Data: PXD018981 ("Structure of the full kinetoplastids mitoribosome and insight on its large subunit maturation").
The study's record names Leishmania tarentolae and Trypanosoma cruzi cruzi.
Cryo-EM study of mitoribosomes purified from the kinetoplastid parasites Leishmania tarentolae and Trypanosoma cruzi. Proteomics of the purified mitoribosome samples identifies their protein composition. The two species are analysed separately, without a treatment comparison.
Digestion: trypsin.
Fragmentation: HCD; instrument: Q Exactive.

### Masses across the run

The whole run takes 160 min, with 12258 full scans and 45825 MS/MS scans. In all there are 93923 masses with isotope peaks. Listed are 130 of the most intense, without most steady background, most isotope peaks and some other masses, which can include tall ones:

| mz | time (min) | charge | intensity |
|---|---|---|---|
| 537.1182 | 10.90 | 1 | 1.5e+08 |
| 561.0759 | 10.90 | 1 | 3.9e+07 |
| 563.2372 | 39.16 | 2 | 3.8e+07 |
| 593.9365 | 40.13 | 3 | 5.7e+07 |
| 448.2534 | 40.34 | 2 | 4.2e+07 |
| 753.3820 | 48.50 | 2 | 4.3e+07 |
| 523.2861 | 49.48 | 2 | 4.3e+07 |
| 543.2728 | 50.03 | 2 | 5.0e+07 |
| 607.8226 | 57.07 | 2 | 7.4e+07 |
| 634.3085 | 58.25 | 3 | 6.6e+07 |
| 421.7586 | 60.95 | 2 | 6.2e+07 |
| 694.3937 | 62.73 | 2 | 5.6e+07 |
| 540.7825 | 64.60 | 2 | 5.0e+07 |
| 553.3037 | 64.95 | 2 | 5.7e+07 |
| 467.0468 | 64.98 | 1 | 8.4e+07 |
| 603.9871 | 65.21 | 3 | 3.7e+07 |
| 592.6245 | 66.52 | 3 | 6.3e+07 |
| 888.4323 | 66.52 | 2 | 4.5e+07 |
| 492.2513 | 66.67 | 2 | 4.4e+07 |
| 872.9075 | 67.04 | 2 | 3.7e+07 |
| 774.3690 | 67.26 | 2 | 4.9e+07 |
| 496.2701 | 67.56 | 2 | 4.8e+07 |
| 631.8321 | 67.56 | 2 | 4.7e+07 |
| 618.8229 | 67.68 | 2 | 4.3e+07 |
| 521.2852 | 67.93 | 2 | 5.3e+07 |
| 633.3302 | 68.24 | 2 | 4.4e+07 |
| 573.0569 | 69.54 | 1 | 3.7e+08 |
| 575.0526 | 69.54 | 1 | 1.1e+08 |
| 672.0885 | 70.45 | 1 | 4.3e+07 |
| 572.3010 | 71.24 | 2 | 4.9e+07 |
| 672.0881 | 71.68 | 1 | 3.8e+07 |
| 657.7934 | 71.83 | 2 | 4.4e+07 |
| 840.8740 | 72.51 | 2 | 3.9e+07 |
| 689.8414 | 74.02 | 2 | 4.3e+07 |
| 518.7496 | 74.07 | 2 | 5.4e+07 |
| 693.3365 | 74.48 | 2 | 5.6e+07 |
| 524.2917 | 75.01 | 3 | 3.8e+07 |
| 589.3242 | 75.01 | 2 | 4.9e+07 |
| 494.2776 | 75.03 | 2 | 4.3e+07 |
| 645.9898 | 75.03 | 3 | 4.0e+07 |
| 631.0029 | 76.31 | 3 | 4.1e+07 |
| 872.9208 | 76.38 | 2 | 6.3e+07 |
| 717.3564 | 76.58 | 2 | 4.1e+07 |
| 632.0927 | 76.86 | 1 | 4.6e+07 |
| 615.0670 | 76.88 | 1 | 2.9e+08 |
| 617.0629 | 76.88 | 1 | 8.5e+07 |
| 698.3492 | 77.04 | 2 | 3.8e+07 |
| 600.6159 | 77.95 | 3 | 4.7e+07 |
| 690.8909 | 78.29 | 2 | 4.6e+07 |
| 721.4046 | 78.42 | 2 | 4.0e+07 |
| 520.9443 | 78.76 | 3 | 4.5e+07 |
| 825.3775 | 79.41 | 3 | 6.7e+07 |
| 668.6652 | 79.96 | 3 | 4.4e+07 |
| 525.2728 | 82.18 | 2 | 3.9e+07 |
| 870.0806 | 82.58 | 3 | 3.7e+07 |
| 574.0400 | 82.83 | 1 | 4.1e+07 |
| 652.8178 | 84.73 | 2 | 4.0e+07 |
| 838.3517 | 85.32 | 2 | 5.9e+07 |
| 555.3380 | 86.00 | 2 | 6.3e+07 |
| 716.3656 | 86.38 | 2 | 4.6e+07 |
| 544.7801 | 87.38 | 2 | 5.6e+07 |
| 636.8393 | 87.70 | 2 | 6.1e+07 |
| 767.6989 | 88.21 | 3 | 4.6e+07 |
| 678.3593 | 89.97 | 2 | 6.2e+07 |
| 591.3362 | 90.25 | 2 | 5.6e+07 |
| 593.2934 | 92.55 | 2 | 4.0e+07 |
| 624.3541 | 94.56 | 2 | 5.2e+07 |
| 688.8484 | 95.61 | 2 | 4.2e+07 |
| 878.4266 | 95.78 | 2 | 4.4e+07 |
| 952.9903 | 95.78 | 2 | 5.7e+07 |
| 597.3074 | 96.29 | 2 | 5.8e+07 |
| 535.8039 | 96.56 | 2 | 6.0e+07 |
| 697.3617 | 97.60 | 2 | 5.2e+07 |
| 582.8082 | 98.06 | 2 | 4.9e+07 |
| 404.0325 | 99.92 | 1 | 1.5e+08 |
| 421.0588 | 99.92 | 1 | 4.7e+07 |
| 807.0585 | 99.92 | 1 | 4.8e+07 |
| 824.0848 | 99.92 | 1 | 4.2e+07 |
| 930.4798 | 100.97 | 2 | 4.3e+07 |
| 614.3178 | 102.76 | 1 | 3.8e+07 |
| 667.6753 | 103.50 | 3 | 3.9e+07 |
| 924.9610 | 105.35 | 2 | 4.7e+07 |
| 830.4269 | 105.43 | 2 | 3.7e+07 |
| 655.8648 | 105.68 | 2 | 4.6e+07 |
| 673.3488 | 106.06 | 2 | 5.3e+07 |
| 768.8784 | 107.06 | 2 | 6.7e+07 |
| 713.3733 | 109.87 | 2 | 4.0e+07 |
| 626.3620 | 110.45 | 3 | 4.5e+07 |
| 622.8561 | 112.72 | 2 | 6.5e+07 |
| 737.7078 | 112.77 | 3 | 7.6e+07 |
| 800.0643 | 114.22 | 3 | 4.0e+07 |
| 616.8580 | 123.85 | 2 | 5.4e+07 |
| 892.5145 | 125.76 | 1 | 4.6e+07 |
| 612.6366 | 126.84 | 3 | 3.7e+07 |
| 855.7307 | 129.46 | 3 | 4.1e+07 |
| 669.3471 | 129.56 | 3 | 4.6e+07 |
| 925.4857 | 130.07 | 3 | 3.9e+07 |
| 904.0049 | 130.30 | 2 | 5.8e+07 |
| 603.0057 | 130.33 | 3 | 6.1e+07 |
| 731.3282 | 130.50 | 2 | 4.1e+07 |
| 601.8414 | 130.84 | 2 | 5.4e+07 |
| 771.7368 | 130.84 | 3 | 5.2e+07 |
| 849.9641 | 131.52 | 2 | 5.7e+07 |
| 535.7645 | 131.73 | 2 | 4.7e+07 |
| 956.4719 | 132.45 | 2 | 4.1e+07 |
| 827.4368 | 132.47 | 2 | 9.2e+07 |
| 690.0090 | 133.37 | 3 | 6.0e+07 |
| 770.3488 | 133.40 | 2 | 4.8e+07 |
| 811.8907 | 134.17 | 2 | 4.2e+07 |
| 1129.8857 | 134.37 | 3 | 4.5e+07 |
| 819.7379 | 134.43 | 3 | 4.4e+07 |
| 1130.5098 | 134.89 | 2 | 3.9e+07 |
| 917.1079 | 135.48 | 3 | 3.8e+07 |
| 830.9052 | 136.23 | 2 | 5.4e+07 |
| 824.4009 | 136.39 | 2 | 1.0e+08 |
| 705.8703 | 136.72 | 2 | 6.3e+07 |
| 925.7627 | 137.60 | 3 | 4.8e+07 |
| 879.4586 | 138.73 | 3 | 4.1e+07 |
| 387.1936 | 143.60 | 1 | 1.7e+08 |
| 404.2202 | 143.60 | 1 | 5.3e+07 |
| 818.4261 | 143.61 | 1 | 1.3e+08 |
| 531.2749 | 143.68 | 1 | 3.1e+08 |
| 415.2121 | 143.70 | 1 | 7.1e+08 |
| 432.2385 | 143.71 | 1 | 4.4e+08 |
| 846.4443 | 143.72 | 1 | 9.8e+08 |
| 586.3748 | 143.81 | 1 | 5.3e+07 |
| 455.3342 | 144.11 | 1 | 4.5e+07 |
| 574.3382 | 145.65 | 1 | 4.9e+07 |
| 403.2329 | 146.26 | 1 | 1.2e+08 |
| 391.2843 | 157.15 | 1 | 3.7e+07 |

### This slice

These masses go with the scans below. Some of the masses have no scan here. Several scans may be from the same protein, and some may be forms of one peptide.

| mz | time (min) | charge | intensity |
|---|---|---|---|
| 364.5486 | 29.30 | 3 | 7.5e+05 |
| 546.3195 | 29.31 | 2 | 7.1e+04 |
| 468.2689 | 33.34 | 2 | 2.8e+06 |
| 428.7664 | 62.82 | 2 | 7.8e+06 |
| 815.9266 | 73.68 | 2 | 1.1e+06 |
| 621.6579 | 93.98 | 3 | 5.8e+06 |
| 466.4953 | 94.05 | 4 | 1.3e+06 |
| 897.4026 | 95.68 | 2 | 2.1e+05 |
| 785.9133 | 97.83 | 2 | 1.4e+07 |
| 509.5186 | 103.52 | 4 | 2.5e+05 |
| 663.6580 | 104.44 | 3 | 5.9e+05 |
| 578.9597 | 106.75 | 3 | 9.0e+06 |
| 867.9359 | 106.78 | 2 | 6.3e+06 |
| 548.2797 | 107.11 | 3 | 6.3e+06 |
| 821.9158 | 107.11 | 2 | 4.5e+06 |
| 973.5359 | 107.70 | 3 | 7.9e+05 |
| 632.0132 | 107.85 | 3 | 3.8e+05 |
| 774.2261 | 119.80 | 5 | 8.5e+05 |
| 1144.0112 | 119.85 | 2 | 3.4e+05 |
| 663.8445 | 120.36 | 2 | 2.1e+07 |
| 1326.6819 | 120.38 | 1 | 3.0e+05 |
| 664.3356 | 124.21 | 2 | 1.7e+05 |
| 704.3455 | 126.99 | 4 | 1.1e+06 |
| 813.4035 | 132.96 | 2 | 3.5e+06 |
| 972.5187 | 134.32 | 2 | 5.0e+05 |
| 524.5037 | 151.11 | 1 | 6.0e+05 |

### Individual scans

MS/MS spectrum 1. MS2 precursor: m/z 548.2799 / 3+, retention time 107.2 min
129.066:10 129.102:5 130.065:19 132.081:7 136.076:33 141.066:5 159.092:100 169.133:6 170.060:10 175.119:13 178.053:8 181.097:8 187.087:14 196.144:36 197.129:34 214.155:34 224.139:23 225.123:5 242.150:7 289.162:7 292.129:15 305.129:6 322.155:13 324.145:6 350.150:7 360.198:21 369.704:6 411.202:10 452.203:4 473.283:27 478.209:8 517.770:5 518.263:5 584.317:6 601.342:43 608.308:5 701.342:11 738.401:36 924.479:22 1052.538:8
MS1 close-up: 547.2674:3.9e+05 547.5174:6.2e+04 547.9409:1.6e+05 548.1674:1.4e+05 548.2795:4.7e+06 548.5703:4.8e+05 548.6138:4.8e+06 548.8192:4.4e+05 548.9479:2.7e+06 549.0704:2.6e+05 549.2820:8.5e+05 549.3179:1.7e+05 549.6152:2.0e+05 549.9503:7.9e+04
Ranked matches:
1) QLWYQWHQIANR | 0.99
Assignments: {"136.076": "immonium Y", "159.092": "immonium W", "175.119": "y1", "214.155": "a2", "224.139": "b2-H2O", "225.123": "b2-NH3", "242.150": "b2", "289.162": "y2", "292.129": "int(YQ)", "322.155": "int(WY-CO)", "324.145": "int(WH)", "350.150": "int(WY)", "360.198": "y3", "369.704": "y6²⁺", "411.202": "b3-NH3", "452.203": "int(QWH)", "473.283": "y4", "478.209": "int(WYQ)", "518.263": "y8-NH3²⁺", "584.317": "y5-NH3", "601.342": "y5", "608.308": "y9²⁺", "701.342": "y10²⁺", "738.401": "y6", "924.479": "y7", "1052.538": "y8"}

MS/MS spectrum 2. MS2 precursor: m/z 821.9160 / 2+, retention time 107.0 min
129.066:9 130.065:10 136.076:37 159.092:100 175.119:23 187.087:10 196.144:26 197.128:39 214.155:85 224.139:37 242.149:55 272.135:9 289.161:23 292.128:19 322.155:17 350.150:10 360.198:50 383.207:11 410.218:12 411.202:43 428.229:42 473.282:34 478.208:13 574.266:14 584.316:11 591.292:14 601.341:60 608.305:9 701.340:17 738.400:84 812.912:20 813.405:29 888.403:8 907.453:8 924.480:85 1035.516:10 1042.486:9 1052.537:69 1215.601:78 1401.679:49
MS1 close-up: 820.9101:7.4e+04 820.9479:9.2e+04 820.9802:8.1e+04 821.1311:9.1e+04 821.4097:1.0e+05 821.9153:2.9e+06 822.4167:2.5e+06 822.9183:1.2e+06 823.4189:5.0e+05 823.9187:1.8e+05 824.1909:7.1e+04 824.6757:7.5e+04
The same neutral mass as scan 1, at another charge and at about the same time. Recurring here: scan 1's y3, y4, y5, y6, y7, y8, y9²⁺ and y10²⁺.
Ranked matches:
1) QLWYQWHQIANR | 0.99
Assignments: {"136.076": "immonium Y", "159.092": "immonium W", "175.119": "y1", "214.155": "a2", "224.139": "b2-H2O", "242.149": "b2", "272.135": "y2-NH3", "289.161": "y2", "292.128": "int(YQ)", "322.155": "int(WY-CO)", "350.150": "int(WY)", "360.198": "y3", "410.218": "b3-H2O", "411.202": "b3-NH3", "428.229": "b3", "473.282": "y4", "478.208": "int(WYQ)", "574.266": "b4-NH3", "584.316": "y5-NH3", "591.292": "b4", "601.341": "y5", "608.305": "y9²⁺", "701.340": "y10²⁺", "738.400": "y6", "812.912": "p-H2O²⁺", "813.405": "p-NH3²⁺", "888.403": "b6-NH3", "907.453": "y7-NH3", "924.480": "y7", "1035.516": "y8-NH3", "1042.486": "b7", "1052.537": "y8", "1215.601": "y9", "1401.679": "y10"}

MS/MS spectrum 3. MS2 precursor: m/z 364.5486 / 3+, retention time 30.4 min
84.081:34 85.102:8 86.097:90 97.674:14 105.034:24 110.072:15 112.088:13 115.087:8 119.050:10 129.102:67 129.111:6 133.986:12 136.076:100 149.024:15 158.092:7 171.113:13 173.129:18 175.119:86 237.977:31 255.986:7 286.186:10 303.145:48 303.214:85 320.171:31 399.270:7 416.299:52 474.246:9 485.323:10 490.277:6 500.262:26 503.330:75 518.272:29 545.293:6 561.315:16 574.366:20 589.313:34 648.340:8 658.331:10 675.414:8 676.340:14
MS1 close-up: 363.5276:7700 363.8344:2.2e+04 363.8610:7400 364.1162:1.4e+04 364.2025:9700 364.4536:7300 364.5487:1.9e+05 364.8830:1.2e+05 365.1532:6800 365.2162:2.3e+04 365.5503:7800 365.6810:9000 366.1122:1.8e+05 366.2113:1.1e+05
Ranked matches:
1) YRPTASLKR | 0.99
Assignments: {"84.081": "immonium K-NH3", "86.097": "immonium L/I", "112.088": "immonium R-NH3", "136.076": "immonium Y", "158.092": "y1-NH3", "175.119": "y1", "286.186": "y2-NH3", "303.145": "b2-NH3", "303.214": "y2", "320.171": "b2", "399.270": "y3-NH3", "416.299": "y3", "485.323": "y4-H2O", "490.277": "a4", "500.262": "b4-H2O", "503.330": "y4", "518.272": "b4", "561.315": "a5", "574.366": "y5", "589.313": "b5", "658.331": "b6-H2O", "675.414": "y6", "676.340": "b6"}

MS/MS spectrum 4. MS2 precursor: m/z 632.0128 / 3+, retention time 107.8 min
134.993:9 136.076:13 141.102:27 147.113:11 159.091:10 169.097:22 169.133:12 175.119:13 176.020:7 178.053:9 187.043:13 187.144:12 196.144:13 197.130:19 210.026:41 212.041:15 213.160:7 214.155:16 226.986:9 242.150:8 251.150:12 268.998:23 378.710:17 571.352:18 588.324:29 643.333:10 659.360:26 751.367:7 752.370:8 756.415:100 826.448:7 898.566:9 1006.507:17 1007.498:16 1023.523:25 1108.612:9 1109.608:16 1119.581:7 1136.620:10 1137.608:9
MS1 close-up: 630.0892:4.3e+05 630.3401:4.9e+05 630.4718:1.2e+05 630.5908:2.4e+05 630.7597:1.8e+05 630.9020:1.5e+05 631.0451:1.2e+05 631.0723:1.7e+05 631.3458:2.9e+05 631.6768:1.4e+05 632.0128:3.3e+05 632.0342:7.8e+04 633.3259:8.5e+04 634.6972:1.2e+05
Ranked matches:
1) QLAPRDSPTGIPAWNRL with an M+2 precursor | 0.90
Assignments: {"141.102": "int(AP-CO)", "159.091": "immonium W", "169.097": "int(AP)", "214.155": "a2", "242.150": "b2", "378.710": "y6²⁺", "588.324": "y4", "659.360": "y5", "751.367": "b7-NH3", "752.370": "b7-NH3 iso1", "756.415": "y6", "1006.507": "b10-NH3", "1023.523": "b10", "1108.612": "a11", "1109.608": "a11 iso1", "1119.581": "b11-NH3", "1136.620": "b11"}

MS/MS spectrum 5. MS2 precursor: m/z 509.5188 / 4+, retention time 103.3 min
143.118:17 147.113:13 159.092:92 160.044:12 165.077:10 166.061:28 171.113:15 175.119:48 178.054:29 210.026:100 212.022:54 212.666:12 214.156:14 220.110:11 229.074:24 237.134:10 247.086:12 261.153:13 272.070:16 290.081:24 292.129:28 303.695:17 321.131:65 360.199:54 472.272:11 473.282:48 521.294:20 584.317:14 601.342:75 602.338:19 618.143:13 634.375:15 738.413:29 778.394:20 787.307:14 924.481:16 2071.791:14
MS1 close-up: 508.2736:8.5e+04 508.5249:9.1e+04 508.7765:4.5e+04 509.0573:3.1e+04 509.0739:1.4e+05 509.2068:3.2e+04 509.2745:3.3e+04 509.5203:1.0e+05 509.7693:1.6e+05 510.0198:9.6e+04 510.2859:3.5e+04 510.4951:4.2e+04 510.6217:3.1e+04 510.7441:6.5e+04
Relative to scan 1, this peptide measures about 392.23 Da heavier. The peaks in common include scan 1's y1, y3, y4, y5 and y7. Moved by the same mass: scan 1's b2 to 634.375 (b5 here).
Ranked matches:
1) VHRQLWYQWHQIANR | 0.99
Assignments: {"159.092": "immonium W", "175.119": "y1", "237.134": "b2", "261.153": "b4²⁺", "292.129": "int(YQ)", "360.199": "y3", "473.282": "y4", "521.294": "b4", "584.317": "y5-NH3", "601.342": "y5", "634.375": "b5", "924.481": "y7"}

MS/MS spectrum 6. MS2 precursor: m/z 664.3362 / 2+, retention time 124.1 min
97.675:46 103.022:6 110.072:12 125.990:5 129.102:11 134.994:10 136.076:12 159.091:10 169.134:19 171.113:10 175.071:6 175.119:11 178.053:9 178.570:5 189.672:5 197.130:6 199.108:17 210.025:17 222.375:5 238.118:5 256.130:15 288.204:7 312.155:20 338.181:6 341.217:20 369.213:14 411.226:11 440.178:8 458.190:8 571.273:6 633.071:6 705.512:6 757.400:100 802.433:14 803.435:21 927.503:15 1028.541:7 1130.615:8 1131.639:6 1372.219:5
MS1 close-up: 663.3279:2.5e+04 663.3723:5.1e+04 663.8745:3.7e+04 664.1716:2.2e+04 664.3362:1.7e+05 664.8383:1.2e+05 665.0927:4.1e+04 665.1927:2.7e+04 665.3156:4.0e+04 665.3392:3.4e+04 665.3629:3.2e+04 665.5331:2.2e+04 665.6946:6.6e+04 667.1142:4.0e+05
Ranked matches:
1) DSPTGIPAWN(deam)RL | 0.85
Assignments: {"159.091": "immonium W", "175.071": "a2", "238.118": "int(PTG-H2O)", "256.130": "int(PTG)", "288.204": "y2", "369.213": "int(PTGI)", "440.178": "b5-H2O", "458.190": "b5", "571.273": "b6", "757.400": "y6", "927.503": "y8", "1028.541": "y9"}

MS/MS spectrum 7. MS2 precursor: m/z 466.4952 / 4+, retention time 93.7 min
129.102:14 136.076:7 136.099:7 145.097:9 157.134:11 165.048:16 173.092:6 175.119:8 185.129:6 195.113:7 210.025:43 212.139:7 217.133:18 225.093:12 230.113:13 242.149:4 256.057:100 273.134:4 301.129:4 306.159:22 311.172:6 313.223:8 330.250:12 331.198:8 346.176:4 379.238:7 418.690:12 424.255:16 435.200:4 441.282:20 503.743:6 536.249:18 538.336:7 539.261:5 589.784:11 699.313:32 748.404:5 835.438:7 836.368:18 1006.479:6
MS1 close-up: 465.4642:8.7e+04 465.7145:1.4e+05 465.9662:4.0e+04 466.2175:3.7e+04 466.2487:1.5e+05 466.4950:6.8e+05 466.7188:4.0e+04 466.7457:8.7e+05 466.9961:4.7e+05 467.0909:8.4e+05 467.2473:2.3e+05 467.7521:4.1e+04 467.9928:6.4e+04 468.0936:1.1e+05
Ranked matches:
1) KALQPFTAGLHYTEMR | 0.99
Assignments: {"136.076": "immonium Y", "175.119": "y1", "212.139": "b4-H2O²⁺", "230.113": "int(TAG)", "242.149": "int(AGL)", "306.159": "y2", "313.223": "b3", "346.176": "int(PFT)", "418.690": "y6²⁺", "424.255": "b4-NH3", "435.200": "y3", "441.282": "b4", "503.743": "y8²⁺", "536.249": "y4", "538.336": "b5", "539.261": "y9²⁺", "589.784": "y10²⁺", "699.313": "y5", "836.368": "y6", "1006.479": "y8"}

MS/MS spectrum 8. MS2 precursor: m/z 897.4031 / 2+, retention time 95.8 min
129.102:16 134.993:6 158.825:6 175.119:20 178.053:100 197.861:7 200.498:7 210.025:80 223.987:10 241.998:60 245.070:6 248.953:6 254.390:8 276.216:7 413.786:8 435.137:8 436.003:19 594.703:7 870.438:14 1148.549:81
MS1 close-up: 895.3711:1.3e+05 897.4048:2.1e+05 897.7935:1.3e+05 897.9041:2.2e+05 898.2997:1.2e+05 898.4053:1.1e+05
Ranked matches:
1) MQEEQEMMISPRER | 0.60
Assignments: {"175.119": "y1", "1148.549": "y9"}

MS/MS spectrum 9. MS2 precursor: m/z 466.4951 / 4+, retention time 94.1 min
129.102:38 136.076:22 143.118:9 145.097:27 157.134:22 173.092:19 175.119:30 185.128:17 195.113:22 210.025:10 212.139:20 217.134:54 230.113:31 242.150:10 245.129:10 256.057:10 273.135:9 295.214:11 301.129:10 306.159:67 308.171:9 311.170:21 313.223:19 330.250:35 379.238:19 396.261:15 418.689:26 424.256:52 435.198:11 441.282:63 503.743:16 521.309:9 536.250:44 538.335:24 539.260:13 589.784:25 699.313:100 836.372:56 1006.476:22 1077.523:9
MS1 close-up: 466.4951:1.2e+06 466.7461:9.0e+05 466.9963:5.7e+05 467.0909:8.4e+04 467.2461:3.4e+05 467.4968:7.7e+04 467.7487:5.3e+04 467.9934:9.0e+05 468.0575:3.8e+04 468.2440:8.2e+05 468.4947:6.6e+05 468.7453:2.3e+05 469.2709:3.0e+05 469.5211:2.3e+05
Same precursor as scan 7 and at about the same time. The peaks in common include scan 7's y4, y5, y6, y6²⁺, y8, y8²⁺, y9²⁺ and y10²⁺.
Ranked matches:
1) KALQPFTAGLHYTEMR | 0.99
Assignments: {"136.076": "immonium Y", "145.097": "int(TA-CO)", "157.134": "int(AL-CO)", "173.092": "int(TA)", "175.119": "y1", "185.128": "int(AL)", "212.139": "b4-H2O²⁺", "217.134": "int(PF-CO)", "230.113": "int(TAG)", "242.150": "int(LQ)", "245.129": "int(PF)", "273.135": "int(HY-CO)", "295.214": "b3-H2O", "301.129": "int(HY)", "306.159": "y2", "308.171": "int(GLH)", "313.223": "b3", "418.689": "y6²⁺", "424.256": "b4-NH3", "435.198": "y3", "441.282": "b4", "503.743": "y8²⁺", "521.309": "b5-NH3", "536.250": "y4", "538.335": "b5", "539.260": "y9²⁺", "589.784": "y10²⁺", "699.313": "y5", "836.372": "y6", "1006.476": "y8", "1077.523": "y9"}

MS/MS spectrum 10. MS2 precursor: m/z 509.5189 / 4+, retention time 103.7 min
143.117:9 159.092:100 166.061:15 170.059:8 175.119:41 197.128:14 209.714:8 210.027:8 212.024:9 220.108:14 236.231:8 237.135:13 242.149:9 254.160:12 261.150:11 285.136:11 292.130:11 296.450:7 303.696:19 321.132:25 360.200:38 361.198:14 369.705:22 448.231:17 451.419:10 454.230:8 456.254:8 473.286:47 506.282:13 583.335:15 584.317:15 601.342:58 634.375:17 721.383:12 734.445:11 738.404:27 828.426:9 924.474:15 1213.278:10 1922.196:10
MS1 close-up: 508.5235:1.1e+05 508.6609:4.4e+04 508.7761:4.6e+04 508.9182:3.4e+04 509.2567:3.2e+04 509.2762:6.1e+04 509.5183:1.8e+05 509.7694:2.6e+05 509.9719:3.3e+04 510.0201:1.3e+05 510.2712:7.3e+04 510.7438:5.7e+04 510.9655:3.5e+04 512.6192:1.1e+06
Same precursor as scan 5 and at about the same time. Shared peaks include that scan's b2, b4²⁺, b5, y1, y3, y4, y5 and y7.
Ranked matches:
1) VHRQLWYQWHQIANR | 0.99
Assignments: {"159.092": "immonium W", "175.119": "y1", "237.135": "b2", "242.149": "int(QL)", "261.150": "b4²⁺", "292.130": "int(YQ)", "360.200": "y3", "369.705": "y6²⁺", "454.230": "y7-NH3²⁺", "456.254": "y4-NH3", "473.286": "y4", "584.317": "y5-NH3", "601.342": "y5", "634.375": "b5", "721.383": "y6-NH3", "738.404": "y6", "924.474": "y7"}

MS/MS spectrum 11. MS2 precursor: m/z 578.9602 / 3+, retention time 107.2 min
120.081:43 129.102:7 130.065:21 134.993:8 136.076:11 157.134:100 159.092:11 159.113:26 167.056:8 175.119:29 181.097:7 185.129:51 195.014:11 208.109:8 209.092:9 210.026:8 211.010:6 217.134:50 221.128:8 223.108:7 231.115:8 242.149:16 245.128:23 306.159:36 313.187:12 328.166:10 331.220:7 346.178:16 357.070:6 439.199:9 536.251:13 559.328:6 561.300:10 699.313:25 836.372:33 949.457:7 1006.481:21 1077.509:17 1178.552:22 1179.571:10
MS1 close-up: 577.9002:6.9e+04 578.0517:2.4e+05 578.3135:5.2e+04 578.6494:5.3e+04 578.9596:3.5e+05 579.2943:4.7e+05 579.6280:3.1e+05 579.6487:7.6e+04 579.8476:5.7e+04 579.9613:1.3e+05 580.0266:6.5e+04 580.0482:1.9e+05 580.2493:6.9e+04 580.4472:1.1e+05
Compared with scan 9, this peptide measures about 128.09 Da lighter. Shared peaks include scan 9's y1, y2, y4, y5, y6, y8 and y9. Moved by the same mass: that scan's b3 to 185.129 (b2 here), b4 to 313.187 (b3 here).
Ranked matches:
1) ALQPFTAGLHYTEMR | 0.99
Assignments: {"120.081": "immonium F", "136.076": "immonium Y", "157.134": "a2", "175.119": "y1", "185.129": "b2", "217.134": "int(PF-CO)", "242.149": "int(LQ)", "245.128": "int(PF)", "306.159": "y2", "313.187": "b3", "328.166": "int(PFT-H2O)", "346.178": "int(PFT)", "536.251": "y4", "699.313": "y5", "836.372": "y6", "949.457": "y7", "1006.481": "y8", "1077.509": "y9", "1178.552": "y10"}

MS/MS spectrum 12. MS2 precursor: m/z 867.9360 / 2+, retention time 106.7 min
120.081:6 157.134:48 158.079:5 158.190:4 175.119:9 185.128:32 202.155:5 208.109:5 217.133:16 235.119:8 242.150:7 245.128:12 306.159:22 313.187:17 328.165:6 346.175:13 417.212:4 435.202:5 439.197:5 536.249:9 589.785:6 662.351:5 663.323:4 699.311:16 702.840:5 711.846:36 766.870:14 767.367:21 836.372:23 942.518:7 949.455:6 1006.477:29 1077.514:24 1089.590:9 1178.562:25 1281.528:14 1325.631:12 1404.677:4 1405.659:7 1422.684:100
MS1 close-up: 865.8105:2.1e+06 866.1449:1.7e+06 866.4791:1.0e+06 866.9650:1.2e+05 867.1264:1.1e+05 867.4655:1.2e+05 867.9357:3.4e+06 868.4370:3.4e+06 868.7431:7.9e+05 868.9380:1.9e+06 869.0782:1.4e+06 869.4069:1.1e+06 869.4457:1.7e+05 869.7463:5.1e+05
Same neutral mass as scan 11, at another charge. Recurring here: that scan's y2, y4, y5, y6, y7, y8, y9 and y10.
Ranked matches:
1) ALQPFTAGLHYTEMR | 0.99
Assignments: {"120.081": "immonium F", "157.134": "a2", "175.119": "y1", "185.128": "b2", "217.133": "int(PF-CO)", "242.150": "int(LQ)", "245.128": "int(PF)", "306.159": "y2", "313.187": "b3", "328.165": "int(PFT-H2O)", "346.175": "int(PFT)", "417.212": "int(PFTA)", "435.202": "y3", "536.249": "y4", "589.785": "y10²⁺", "663.323": "y11²⁺", "699.311": "y5", "702.840": "y12-H2O²⁺", "711.846": "y12²⁺", "766.870": "y13-H2O²⁺", "767.367": "y13-NH3²⁺", "836.372": "y6", "949.455": "y7", "1006.477": "y8", "1077.514": "y9", "1178.562": "y10", "1325.631": "y11", "1404.677": "y12-H2O", "1405.659": "y12-NH3", "1422.684": "y12"}

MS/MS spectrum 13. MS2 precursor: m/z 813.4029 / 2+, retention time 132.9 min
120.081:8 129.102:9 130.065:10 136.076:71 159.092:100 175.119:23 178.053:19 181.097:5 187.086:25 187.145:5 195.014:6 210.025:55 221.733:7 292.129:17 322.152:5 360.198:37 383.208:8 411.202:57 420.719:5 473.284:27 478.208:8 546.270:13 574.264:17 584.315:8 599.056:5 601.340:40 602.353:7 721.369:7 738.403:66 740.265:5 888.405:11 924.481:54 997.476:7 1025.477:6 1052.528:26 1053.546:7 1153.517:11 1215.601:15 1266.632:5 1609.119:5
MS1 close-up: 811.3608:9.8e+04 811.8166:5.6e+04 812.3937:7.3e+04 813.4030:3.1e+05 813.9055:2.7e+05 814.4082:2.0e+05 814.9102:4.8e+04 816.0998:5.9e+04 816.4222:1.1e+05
Relative to scan 2, the neutral mass is about 17.03 Da lighter. Shared peaks include scan 2's y1, y3, y4, y5, y6, y7, y8 and y9. Moved by the same mass: that scan's b3 to 411.202, b4 to 574.264, b7 to 1025.477.
Ranked matches:
1) (pyro)-QLWYQWHQIANR | 0.99
Assignments: {"136.076": "immonium Y", "159.092": "immonium W", "175.119": "y1", "292.129": "int(YQ)", "360.198": "y3", "383.208": "a3", "411.202": "b3", "473.284": "y4", "478.208": "int(WYQ)", "546.270": "a4", "574.264": "b4", "584.315": "y5-NH3", "601.340": "y5", "721.369": "y6-NH3", "738.403": "y6", "888.405": "b6", "924.481": "y7", "1025.477": "b7", "1052.528": "y8", "1153.517": "b8", "1215.601": "y9"}

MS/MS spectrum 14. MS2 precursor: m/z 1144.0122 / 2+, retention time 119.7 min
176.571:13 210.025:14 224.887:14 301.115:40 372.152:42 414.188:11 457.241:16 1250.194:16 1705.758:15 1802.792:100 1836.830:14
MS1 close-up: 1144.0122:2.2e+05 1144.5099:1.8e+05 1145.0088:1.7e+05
Ranked matches:
1) GDQALPPPQMC(cam)SALQEEMER | 0.60
Assignments: {"301.115": "b3", "372.152": "b4", "1705.758": "y14", "1802.792": "y15"}

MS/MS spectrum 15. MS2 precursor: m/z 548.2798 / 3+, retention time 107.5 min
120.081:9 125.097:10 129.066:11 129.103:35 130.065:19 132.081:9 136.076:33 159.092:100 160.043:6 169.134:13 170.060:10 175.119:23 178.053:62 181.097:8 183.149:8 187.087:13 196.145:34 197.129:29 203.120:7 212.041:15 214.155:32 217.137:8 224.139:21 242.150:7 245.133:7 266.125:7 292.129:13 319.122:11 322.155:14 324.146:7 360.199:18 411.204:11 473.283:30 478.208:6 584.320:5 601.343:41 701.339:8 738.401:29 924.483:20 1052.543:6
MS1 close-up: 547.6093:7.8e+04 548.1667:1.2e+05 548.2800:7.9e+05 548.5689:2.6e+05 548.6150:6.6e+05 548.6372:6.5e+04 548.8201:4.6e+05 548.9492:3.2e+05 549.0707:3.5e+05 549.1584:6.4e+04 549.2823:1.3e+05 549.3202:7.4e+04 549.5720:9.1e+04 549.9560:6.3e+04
The same neutral mass as scan 2, in a different charge state and at about the same time. The peaks in common include that scan's y1, y3, y4, y5, y6, y7, y8 and y10²⁺.
Ranked matches:
1) QLWYQWHQIANR | 0.99
Assignments: {"136.076": "immonium Y", "159.092": "immonium W", "175.119": "y1", "214.155": "a2", "224.139": "b2-H2O", "242.150": "b2", "266.125": "int(HQ)", "292.129": "int(YQ)", "324.146": "int(WH)", "360.199": "y3", "411.204": "b3-NH3", "473.283": "y4", "478.208": "int(WYQ)", "584.320": "y5-NH3", "601.343": "y5", "701.339": "y10²⁺", "738.401": "y6", "924.483": "y7", "1052.543": "y8"}

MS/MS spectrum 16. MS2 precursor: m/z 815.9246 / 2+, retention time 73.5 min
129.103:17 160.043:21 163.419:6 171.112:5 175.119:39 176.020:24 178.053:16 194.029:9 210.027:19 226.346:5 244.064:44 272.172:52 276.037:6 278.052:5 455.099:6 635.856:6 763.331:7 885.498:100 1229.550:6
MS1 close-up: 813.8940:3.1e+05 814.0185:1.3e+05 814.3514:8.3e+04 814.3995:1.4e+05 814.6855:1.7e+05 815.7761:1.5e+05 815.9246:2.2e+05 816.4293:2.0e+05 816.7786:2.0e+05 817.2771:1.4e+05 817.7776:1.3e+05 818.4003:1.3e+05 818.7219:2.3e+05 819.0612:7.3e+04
Ranked matches: no confident match

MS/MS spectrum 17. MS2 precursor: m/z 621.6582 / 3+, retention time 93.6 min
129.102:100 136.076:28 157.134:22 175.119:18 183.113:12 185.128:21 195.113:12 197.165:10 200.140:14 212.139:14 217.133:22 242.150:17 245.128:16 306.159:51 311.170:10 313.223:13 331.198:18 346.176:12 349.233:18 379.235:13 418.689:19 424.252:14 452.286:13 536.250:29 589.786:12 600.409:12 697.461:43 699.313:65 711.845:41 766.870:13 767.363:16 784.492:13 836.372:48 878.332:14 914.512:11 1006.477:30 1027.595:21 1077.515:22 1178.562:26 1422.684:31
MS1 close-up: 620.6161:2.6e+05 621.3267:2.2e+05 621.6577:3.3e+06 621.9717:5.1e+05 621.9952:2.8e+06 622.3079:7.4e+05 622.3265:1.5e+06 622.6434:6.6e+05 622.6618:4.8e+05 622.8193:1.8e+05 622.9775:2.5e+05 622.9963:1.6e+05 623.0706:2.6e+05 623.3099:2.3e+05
The same neutral mass as scan 7, at another charge and at about the same time. Recurring here: scan 7's y1, y2, y4, y5, y6, y6²⁺, y8 and y10²⁺.
Ranked matches:
1) KALQPFTAGLHYTEMR | 0.99
Assignments: {"136.076": "immonium Y", "157.134": "int(AL-CO)", "175.119": "y1", "183.113": "b2-NH3", "185.128": "int(AL)", "200.140": "b2", "212.139": "b4-H2O²⁺", "217.133": "int(PF-CO)", "242.150": "int(LQ)", "245.128": "int(PF)", "306.159": "y2", "313.223": "b3", "346.176": "int(PFT)", "418.689": "y6²⁺", "424.252": "b4-NH3", "536.250": "y4", "589.786": "y10²⁺", "699.313": "y5", "711.845": "y12²⁺", "766.870": "y13-H2O²⁺", "767.363": "y13-NH3²⁺", "836.372": "y6", "914.512": "b9", "1006.477": "y8", "1027.595": "b10", "1077.515": "y9", "1178.562": "y10", "1422.684": "y12"}

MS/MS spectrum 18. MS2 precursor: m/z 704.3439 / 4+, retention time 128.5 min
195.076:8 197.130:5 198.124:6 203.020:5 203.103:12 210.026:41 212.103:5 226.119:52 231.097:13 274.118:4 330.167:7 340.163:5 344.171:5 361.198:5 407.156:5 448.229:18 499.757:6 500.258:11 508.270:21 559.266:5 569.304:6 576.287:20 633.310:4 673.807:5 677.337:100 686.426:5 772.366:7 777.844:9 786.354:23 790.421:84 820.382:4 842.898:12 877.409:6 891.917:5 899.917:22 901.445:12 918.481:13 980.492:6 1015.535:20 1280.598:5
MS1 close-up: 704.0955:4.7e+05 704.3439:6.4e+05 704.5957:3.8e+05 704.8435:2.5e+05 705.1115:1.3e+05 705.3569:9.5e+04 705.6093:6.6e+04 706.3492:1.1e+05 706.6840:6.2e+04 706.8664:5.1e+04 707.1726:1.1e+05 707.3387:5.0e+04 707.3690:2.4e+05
Ranked matches: unassigned
Seems to contain ions of: TTTHKWSHWDQYLNPQITQSWR (4+, m/z 704.10): b2 203.103, y2 361.198, y3 448.229, b5 569.304, y4 576.287, y5 677.337, y6 790.421, y7 918.481, y8 1015.535

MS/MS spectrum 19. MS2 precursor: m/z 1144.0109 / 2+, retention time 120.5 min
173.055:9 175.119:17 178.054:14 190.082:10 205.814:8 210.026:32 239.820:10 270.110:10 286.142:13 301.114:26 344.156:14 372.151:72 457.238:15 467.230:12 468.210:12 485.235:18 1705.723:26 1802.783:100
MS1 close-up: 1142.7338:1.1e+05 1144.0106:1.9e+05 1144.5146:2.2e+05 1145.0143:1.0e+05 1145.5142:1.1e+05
Ranked matches:
1) GDQALPPPQMC(cam)SALQEEMER | 0.90
Assignments: {"173.055": "b2", "175.119": "y1", "301.114": "b3", "344.156": "a4", "372.151": "b4", "457.238": "a5", "467.230": "b5-H2O", "468.210": "b5-NH3", "485.235": "b5", "1705.723": "y14", "1802.783": "y15"}

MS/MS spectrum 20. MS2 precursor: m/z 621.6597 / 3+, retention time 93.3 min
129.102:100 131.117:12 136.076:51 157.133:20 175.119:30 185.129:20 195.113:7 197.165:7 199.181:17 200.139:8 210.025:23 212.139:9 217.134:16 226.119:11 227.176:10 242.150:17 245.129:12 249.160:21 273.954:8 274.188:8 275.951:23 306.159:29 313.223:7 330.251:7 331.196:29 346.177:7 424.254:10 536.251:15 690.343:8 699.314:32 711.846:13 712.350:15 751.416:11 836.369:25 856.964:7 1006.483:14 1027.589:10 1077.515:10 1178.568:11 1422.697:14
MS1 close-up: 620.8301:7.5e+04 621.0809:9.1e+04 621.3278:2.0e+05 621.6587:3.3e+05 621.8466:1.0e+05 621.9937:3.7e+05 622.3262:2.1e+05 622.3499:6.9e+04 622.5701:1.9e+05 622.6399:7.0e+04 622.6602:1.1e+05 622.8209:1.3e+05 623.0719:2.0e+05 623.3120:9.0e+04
The same precursor as scan 17 and at about the same time. Shared peaks include scan 17's y4, y5, y6, y8, y9, y10, y12 and y12²⁺.
Ranked matches:
1) KALQPFTAGLHYTEMR | 0.99
Assignments: {"136.076": "immonium Y", "157.133": "int(AL-CO)", "175.119": "y1", "185.129": "int(AL)", "200.139": "b2", "212.139": "b4-H2O²⁺", "217.134": "int(PF-CO)", "226.119": "int(QP)", "242.150": "int(LQ)", "245.129": "int(PF)", "306.159": "y2", "313.223": "b3", "346.177": "int(PFT)", "424.254": "b4-NH3", "536.251": "y4", "699.314": "y5", "711.846": "y12²⁺", "712.350": "y12²⁺ iso1", "836.369": "y6", "1006.483": "y8", "1027.589": "b10", "1077.515": "y9", "1178.568": "y10", "1422.697": "y12"}

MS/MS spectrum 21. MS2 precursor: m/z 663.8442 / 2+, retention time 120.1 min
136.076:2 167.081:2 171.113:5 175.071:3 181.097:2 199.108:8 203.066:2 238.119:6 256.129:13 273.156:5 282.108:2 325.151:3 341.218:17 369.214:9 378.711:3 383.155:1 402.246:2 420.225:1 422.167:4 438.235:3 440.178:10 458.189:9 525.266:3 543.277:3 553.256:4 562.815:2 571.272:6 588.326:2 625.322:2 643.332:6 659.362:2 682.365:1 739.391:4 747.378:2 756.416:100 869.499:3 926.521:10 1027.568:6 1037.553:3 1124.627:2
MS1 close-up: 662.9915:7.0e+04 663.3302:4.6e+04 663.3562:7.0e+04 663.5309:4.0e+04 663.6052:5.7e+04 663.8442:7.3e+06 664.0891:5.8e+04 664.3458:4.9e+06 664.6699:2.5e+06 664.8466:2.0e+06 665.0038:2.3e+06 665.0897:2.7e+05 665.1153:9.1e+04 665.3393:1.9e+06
Compared with scan 6, this peptide measures about 0.98 Da lighter. Shared peaks include scan 6's b5 and b6. Shifted by that mass: that scan's y6 to 756.416, y8 to 926.521, y9 to 1027.568.
Ranked matches:
1) DSPTGIPAWNRL | 0.99
Assignments: {"171.113": "int(GI)", "175.071": "a2", "181.097": "int(PT-H2O)", "199.108": "int(PT)", "203.066": "b2", "238.119": "int(PTG-H2O)", "256.129": "int(PTG)", "282.108": "b3-H2O", "369.214": "int(PTGI)", "378.711": "y6²⁺", "383.155": "b4-H2O", "402.246": "y3", "440.178": "b5-H2O", "458.189": "b5", "543.277": "a6", "562.815": "y10²⁺", "571.272": "b6", "588.326": "y4", "625.322": "int(PAWNR)", "659.362": "y5", "739.391": "y6-NH3", "756.416": "y6", "869.499": "y7", "926.521": "y8", "1027.568": "y9", "1124.627": "y10"}

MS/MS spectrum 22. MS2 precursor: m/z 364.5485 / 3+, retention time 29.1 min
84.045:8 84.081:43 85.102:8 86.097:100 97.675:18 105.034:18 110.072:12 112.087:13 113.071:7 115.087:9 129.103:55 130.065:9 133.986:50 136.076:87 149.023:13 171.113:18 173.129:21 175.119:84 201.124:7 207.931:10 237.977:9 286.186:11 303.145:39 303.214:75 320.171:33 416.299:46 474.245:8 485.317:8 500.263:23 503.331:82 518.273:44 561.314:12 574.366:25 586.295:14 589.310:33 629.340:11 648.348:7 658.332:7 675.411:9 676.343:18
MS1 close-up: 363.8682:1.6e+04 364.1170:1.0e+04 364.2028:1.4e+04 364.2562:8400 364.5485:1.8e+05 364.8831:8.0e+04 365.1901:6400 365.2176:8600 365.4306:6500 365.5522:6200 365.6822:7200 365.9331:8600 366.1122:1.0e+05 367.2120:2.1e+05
Same precursor as scan 3. Shared peaks include scan 3's b5, b6, y1, y2, y3, y4, y5 and y6.
Ranked matches:
1) YRPTASLKR | 0.99
Assignments: {"84.081": "immonium K-NH3", "86.097": "immonium L/I", "112.087": "immonium R-NH3", "136.076": "immonium Y", "173.129": "int(SL-CO)", "175.119": "y1", "201.124": "int(SL)", "286.186": "y2-NH3", "303.145": "b2-NH3", "303.214": "y2", "320.171": "b2", "416.299": "y3", "485.317": "y4-H2O", "500.263": "b4-H2O", "503.331": "y4", "518.273": "b4", "561.314": "a5", "574.366": "y5", "589.310": "b5", "648.348": "a6", "658.332": "b6-H2O", "675.411": "y6", "676.343": "b6"}

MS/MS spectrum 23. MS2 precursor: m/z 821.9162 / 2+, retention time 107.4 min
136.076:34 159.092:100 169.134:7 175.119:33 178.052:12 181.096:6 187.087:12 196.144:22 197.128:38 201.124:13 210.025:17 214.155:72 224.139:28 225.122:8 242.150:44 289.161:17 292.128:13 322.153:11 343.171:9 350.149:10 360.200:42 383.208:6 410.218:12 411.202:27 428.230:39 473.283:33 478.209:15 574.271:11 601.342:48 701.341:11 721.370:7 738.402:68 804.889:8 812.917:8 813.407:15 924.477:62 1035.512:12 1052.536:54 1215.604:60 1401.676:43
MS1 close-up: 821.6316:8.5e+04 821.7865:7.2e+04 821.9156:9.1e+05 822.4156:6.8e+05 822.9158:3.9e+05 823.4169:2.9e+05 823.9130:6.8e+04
Same neutral mass as scan 1, at another charge and at about the same time. Shared peaks include scan 1's y2, y3, y4, y5, y6, y7, y8 and y10²⁺.
Ranked matches:
1) QLWYQWHQIANR | 0.99
Assignments: {"136.076": "immonium Y", "159.092": "immonium W", "175.119": "y1", "214.155": "a2", "224.139": "b2-H2O", "225.122": "b2-NH3", "242.150": "b2", "289.161": "y2", "292.128": "int(YQ)", "322.153": "int(WY-CO)", "343.171": "y3-NH3", "350.149": "int(WY)", "360.200": "y3", "410.218": "b3-H2O", "411.202": "b3-NH3", "428.230": "b3", "473.283": "y4", "478.209": "int(WYQ)", "574.271": "b4-NH3", "601.342": "y5", "701.341": "y10²⁺", "721.370": "y6-NH3", "738.402": "y6", "812.917": "p-H2O²⁺", "813.407": "p-NH3²⁺", "924.477": "y7", "1035.512": "y8-NH3", "1052.536": "y8", "1215.604": "y9", "1401.676": "y10"}

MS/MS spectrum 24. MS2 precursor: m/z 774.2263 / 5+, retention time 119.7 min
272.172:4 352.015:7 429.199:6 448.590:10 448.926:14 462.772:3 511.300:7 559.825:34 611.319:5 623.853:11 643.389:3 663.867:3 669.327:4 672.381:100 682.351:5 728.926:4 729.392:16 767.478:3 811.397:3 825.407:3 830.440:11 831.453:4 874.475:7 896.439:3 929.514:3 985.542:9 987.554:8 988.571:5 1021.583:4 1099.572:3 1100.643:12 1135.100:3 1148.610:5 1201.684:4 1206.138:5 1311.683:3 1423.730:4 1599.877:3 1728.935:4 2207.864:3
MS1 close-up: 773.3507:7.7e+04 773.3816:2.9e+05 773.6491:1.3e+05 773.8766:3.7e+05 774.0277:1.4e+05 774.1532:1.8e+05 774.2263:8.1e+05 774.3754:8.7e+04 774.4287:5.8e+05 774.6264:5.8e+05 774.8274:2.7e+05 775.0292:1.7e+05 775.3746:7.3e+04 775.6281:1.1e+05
Ranked matches: unassigned

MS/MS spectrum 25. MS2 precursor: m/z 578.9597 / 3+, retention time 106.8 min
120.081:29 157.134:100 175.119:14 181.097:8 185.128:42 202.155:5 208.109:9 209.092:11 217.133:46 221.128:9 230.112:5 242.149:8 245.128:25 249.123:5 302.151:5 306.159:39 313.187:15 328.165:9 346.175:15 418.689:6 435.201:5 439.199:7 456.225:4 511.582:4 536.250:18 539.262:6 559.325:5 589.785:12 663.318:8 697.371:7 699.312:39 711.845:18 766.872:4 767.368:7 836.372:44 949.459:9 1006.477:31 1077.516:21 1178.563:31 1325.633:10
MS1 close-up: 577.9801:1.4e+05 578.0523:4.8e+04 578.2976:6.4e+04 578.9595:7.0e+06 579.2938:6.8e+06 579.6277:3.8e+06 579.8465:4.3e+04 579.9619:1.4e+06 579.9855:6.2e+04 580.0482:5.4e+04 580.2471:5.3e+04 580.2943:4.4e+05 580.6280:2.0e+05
The same neutral mass as scan 12, in a different charge state and at about the same time. Recurring here: that scan's y7, y8, y9, y10, y10²⁺, y11, y11²⁺ and y12²⁺.
Ranked matches:
1) ALQPFTAGLHYTEMR | 0.99
Assignments: {"120.081": "immonium F", "157.134": "a2", "175.119": "y1", "185.128": "b2", "217.133": "int(PF-CO)", "221.128": "int(FT-CO)", "230.112": "int(TAG)", "242.149": "int(LQ)", "245.128": "int(PF)", "249.123": "int(FT)", "306.159": "y2", "313.187": "b3", "328.165": "int(PFT-H2O)", "346.175": "int(PFT)", "418.689": "y6²⁺", "435.201": "y3", "536.250": "y4", "539.262": "y9²⁺", "589.785": "y10²⁺", "663.318": "y11²⁺", "699.312": "y5", "711.845": "y12²⁺", "766.872": "y13-H2O²⁺", "767.368": "y13-NH3²⁺", "836.372": "y6", "949.459": "y7", "1006.477": "y8", "1077.516": "y9", "1178.563": "y10", "1325.633": "y11"}

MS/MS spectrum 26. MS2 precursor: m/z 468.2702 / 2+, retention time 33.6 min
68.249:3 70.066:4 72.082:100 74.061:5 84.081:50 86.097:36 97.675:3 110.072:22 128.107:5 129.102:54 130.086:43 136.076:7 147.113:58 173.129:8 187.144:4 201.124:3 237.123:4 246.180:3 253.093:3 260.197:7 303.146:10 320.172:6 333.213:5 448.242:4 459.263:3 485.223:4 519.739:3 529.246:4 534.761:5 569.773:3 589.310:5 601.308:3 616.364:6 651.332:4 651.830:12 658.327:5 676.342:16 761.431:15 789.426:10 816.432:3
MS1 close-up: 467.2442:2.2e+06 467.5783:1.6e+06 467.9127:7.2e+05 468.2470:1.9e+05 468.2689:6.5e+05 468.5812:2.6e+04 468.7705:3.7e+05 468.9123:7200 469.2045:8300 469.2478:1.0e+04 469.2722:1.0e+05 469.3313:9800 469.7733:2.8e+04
Relative to scan 22, the neutral mass is about 156.10 Da lighter. Recurring here: scan 22's b2, b5 and b6. Shifted by that mass: scan 22's y2 to 147.113 (y1 here), y3 to 260.197 (y2 here).
Ranked matches:
1) YRPTASLK | 0.80
Assignments: {"70.066": "immonium P", "74.061": "immonium T", "84.081": "immonium K-NH3", "86.097": "immonium L/I", "129.102": "y1-H2O", "130.086": "y1-NH3", "136.076": "immonium Y", "147.113": "y1", "201.124": "y4-NH3²⁺", "260.197": "y2", "303.146": "b2-NH3", "320.172": "b2", "459.263": "p-H2O²⁺", "589.310": "b5", "616.364": "y6", "658.327": "b6-H2O", "676.342": "b6", "761.431": "a7", "789.426": "b7"}

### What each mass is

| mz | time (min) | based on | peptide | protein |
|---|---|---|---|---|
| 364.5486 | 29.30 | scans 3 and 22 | YRPTASLKR | Uncharacterized protein (A0A640KRX4) |
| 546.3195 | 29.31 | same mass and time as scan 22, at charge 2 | YRPTASLKR | Uncharacterized protein (A0A640KRX4) |
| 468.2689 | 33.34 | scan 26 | YRPTASLK (uncertain) | Uncharacterized protein (A0A640KRX4), if the peptide is right |
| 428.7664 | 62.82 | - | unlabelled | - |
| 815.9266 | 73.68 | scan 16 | unlabelled | - |
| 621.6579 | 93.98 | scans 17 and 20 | KALQPFTAGLHYTEMR | Uncharacterized protein (A0A640KRX4) |
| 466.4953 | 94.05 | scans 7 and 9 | KALQPFTAGLHYTEMR | Uncharacterized protein (A0A640KRX4) |
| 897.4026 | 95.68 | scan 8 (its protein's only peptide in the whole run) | MQEEQEMMISPRER (uncertain) | Uncharacterized protein (Q4DJ82), if the peptide is right (rests on one peptide) |
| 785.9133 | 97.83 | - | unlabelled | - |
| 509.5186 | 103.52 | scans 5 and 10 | VHRQLWYQWHQIANR | Uncharacterized protein (A0A640KRX4) |
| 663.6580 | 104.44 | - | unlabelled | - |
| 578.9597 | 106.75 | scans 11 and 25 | ALQPFTAGLHYTEMR | Uncharacterized protein (A0A640KRX4) |
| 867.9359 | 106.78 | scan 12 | ALQPFTAGLHYTEMR | Uncharacterized protein (A0A640KRX4) |
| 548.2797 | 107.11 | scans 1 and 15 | QLWYQWHQIANR | Uncharacterized protein (A0A640KRX4) |
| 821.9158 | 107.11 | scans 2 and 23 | QLWYQWHQIANR | Uncharacterized protein (A0A640KRX4) |
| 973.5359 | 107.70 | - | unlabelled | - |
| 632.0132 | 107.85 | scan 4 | QLAPRDSPTGIPAWNRL with an M+2 precursor | Uncharacterized protein (A0A640KRX4) |
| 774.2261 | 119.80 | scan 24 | unlabelled | - |
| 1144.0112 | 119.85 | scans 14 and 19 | GDQALPPPQMC(cam)SALQEEMER | Uncharacterized protein (A0A640KRX4) |
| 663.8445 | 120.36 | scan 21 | DSPTGIPAWNRL | Uncharacterized protein (A0A640KRX4) |
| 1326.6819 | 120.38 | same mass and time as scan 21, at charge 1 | DSPTGIPAWNRL | Uncharacterized protein (A0A640KRX4) |
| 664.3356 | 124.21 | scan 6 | DSPTGIPAWN(deam)RL | Uncharacterized protein (A0A640KRX4) |
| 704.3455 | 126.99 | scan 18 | unlabelled | - |
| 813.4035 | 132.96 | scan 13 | (pyro)-QLWYQWHQIANR | Uncharacterized protein (A0A640KRX4) |
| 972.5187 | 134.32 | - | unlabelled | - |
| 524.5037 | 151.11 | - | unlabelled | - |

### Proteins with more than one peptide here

- Scans 1, 2, 3, 4, 5, 6, 7, 9, 10, 11, 12, 13, 15, 17, 19, 20, 21, 22, 23 and 25: 8 peptides of Uncharacterized protein (LtaPh_3313100, A0A640KRX4). These scans cover residues 7-26, 33-48, 55-78 and 80-96 of its 96 residues. Scans 14 and 26 may belong here too.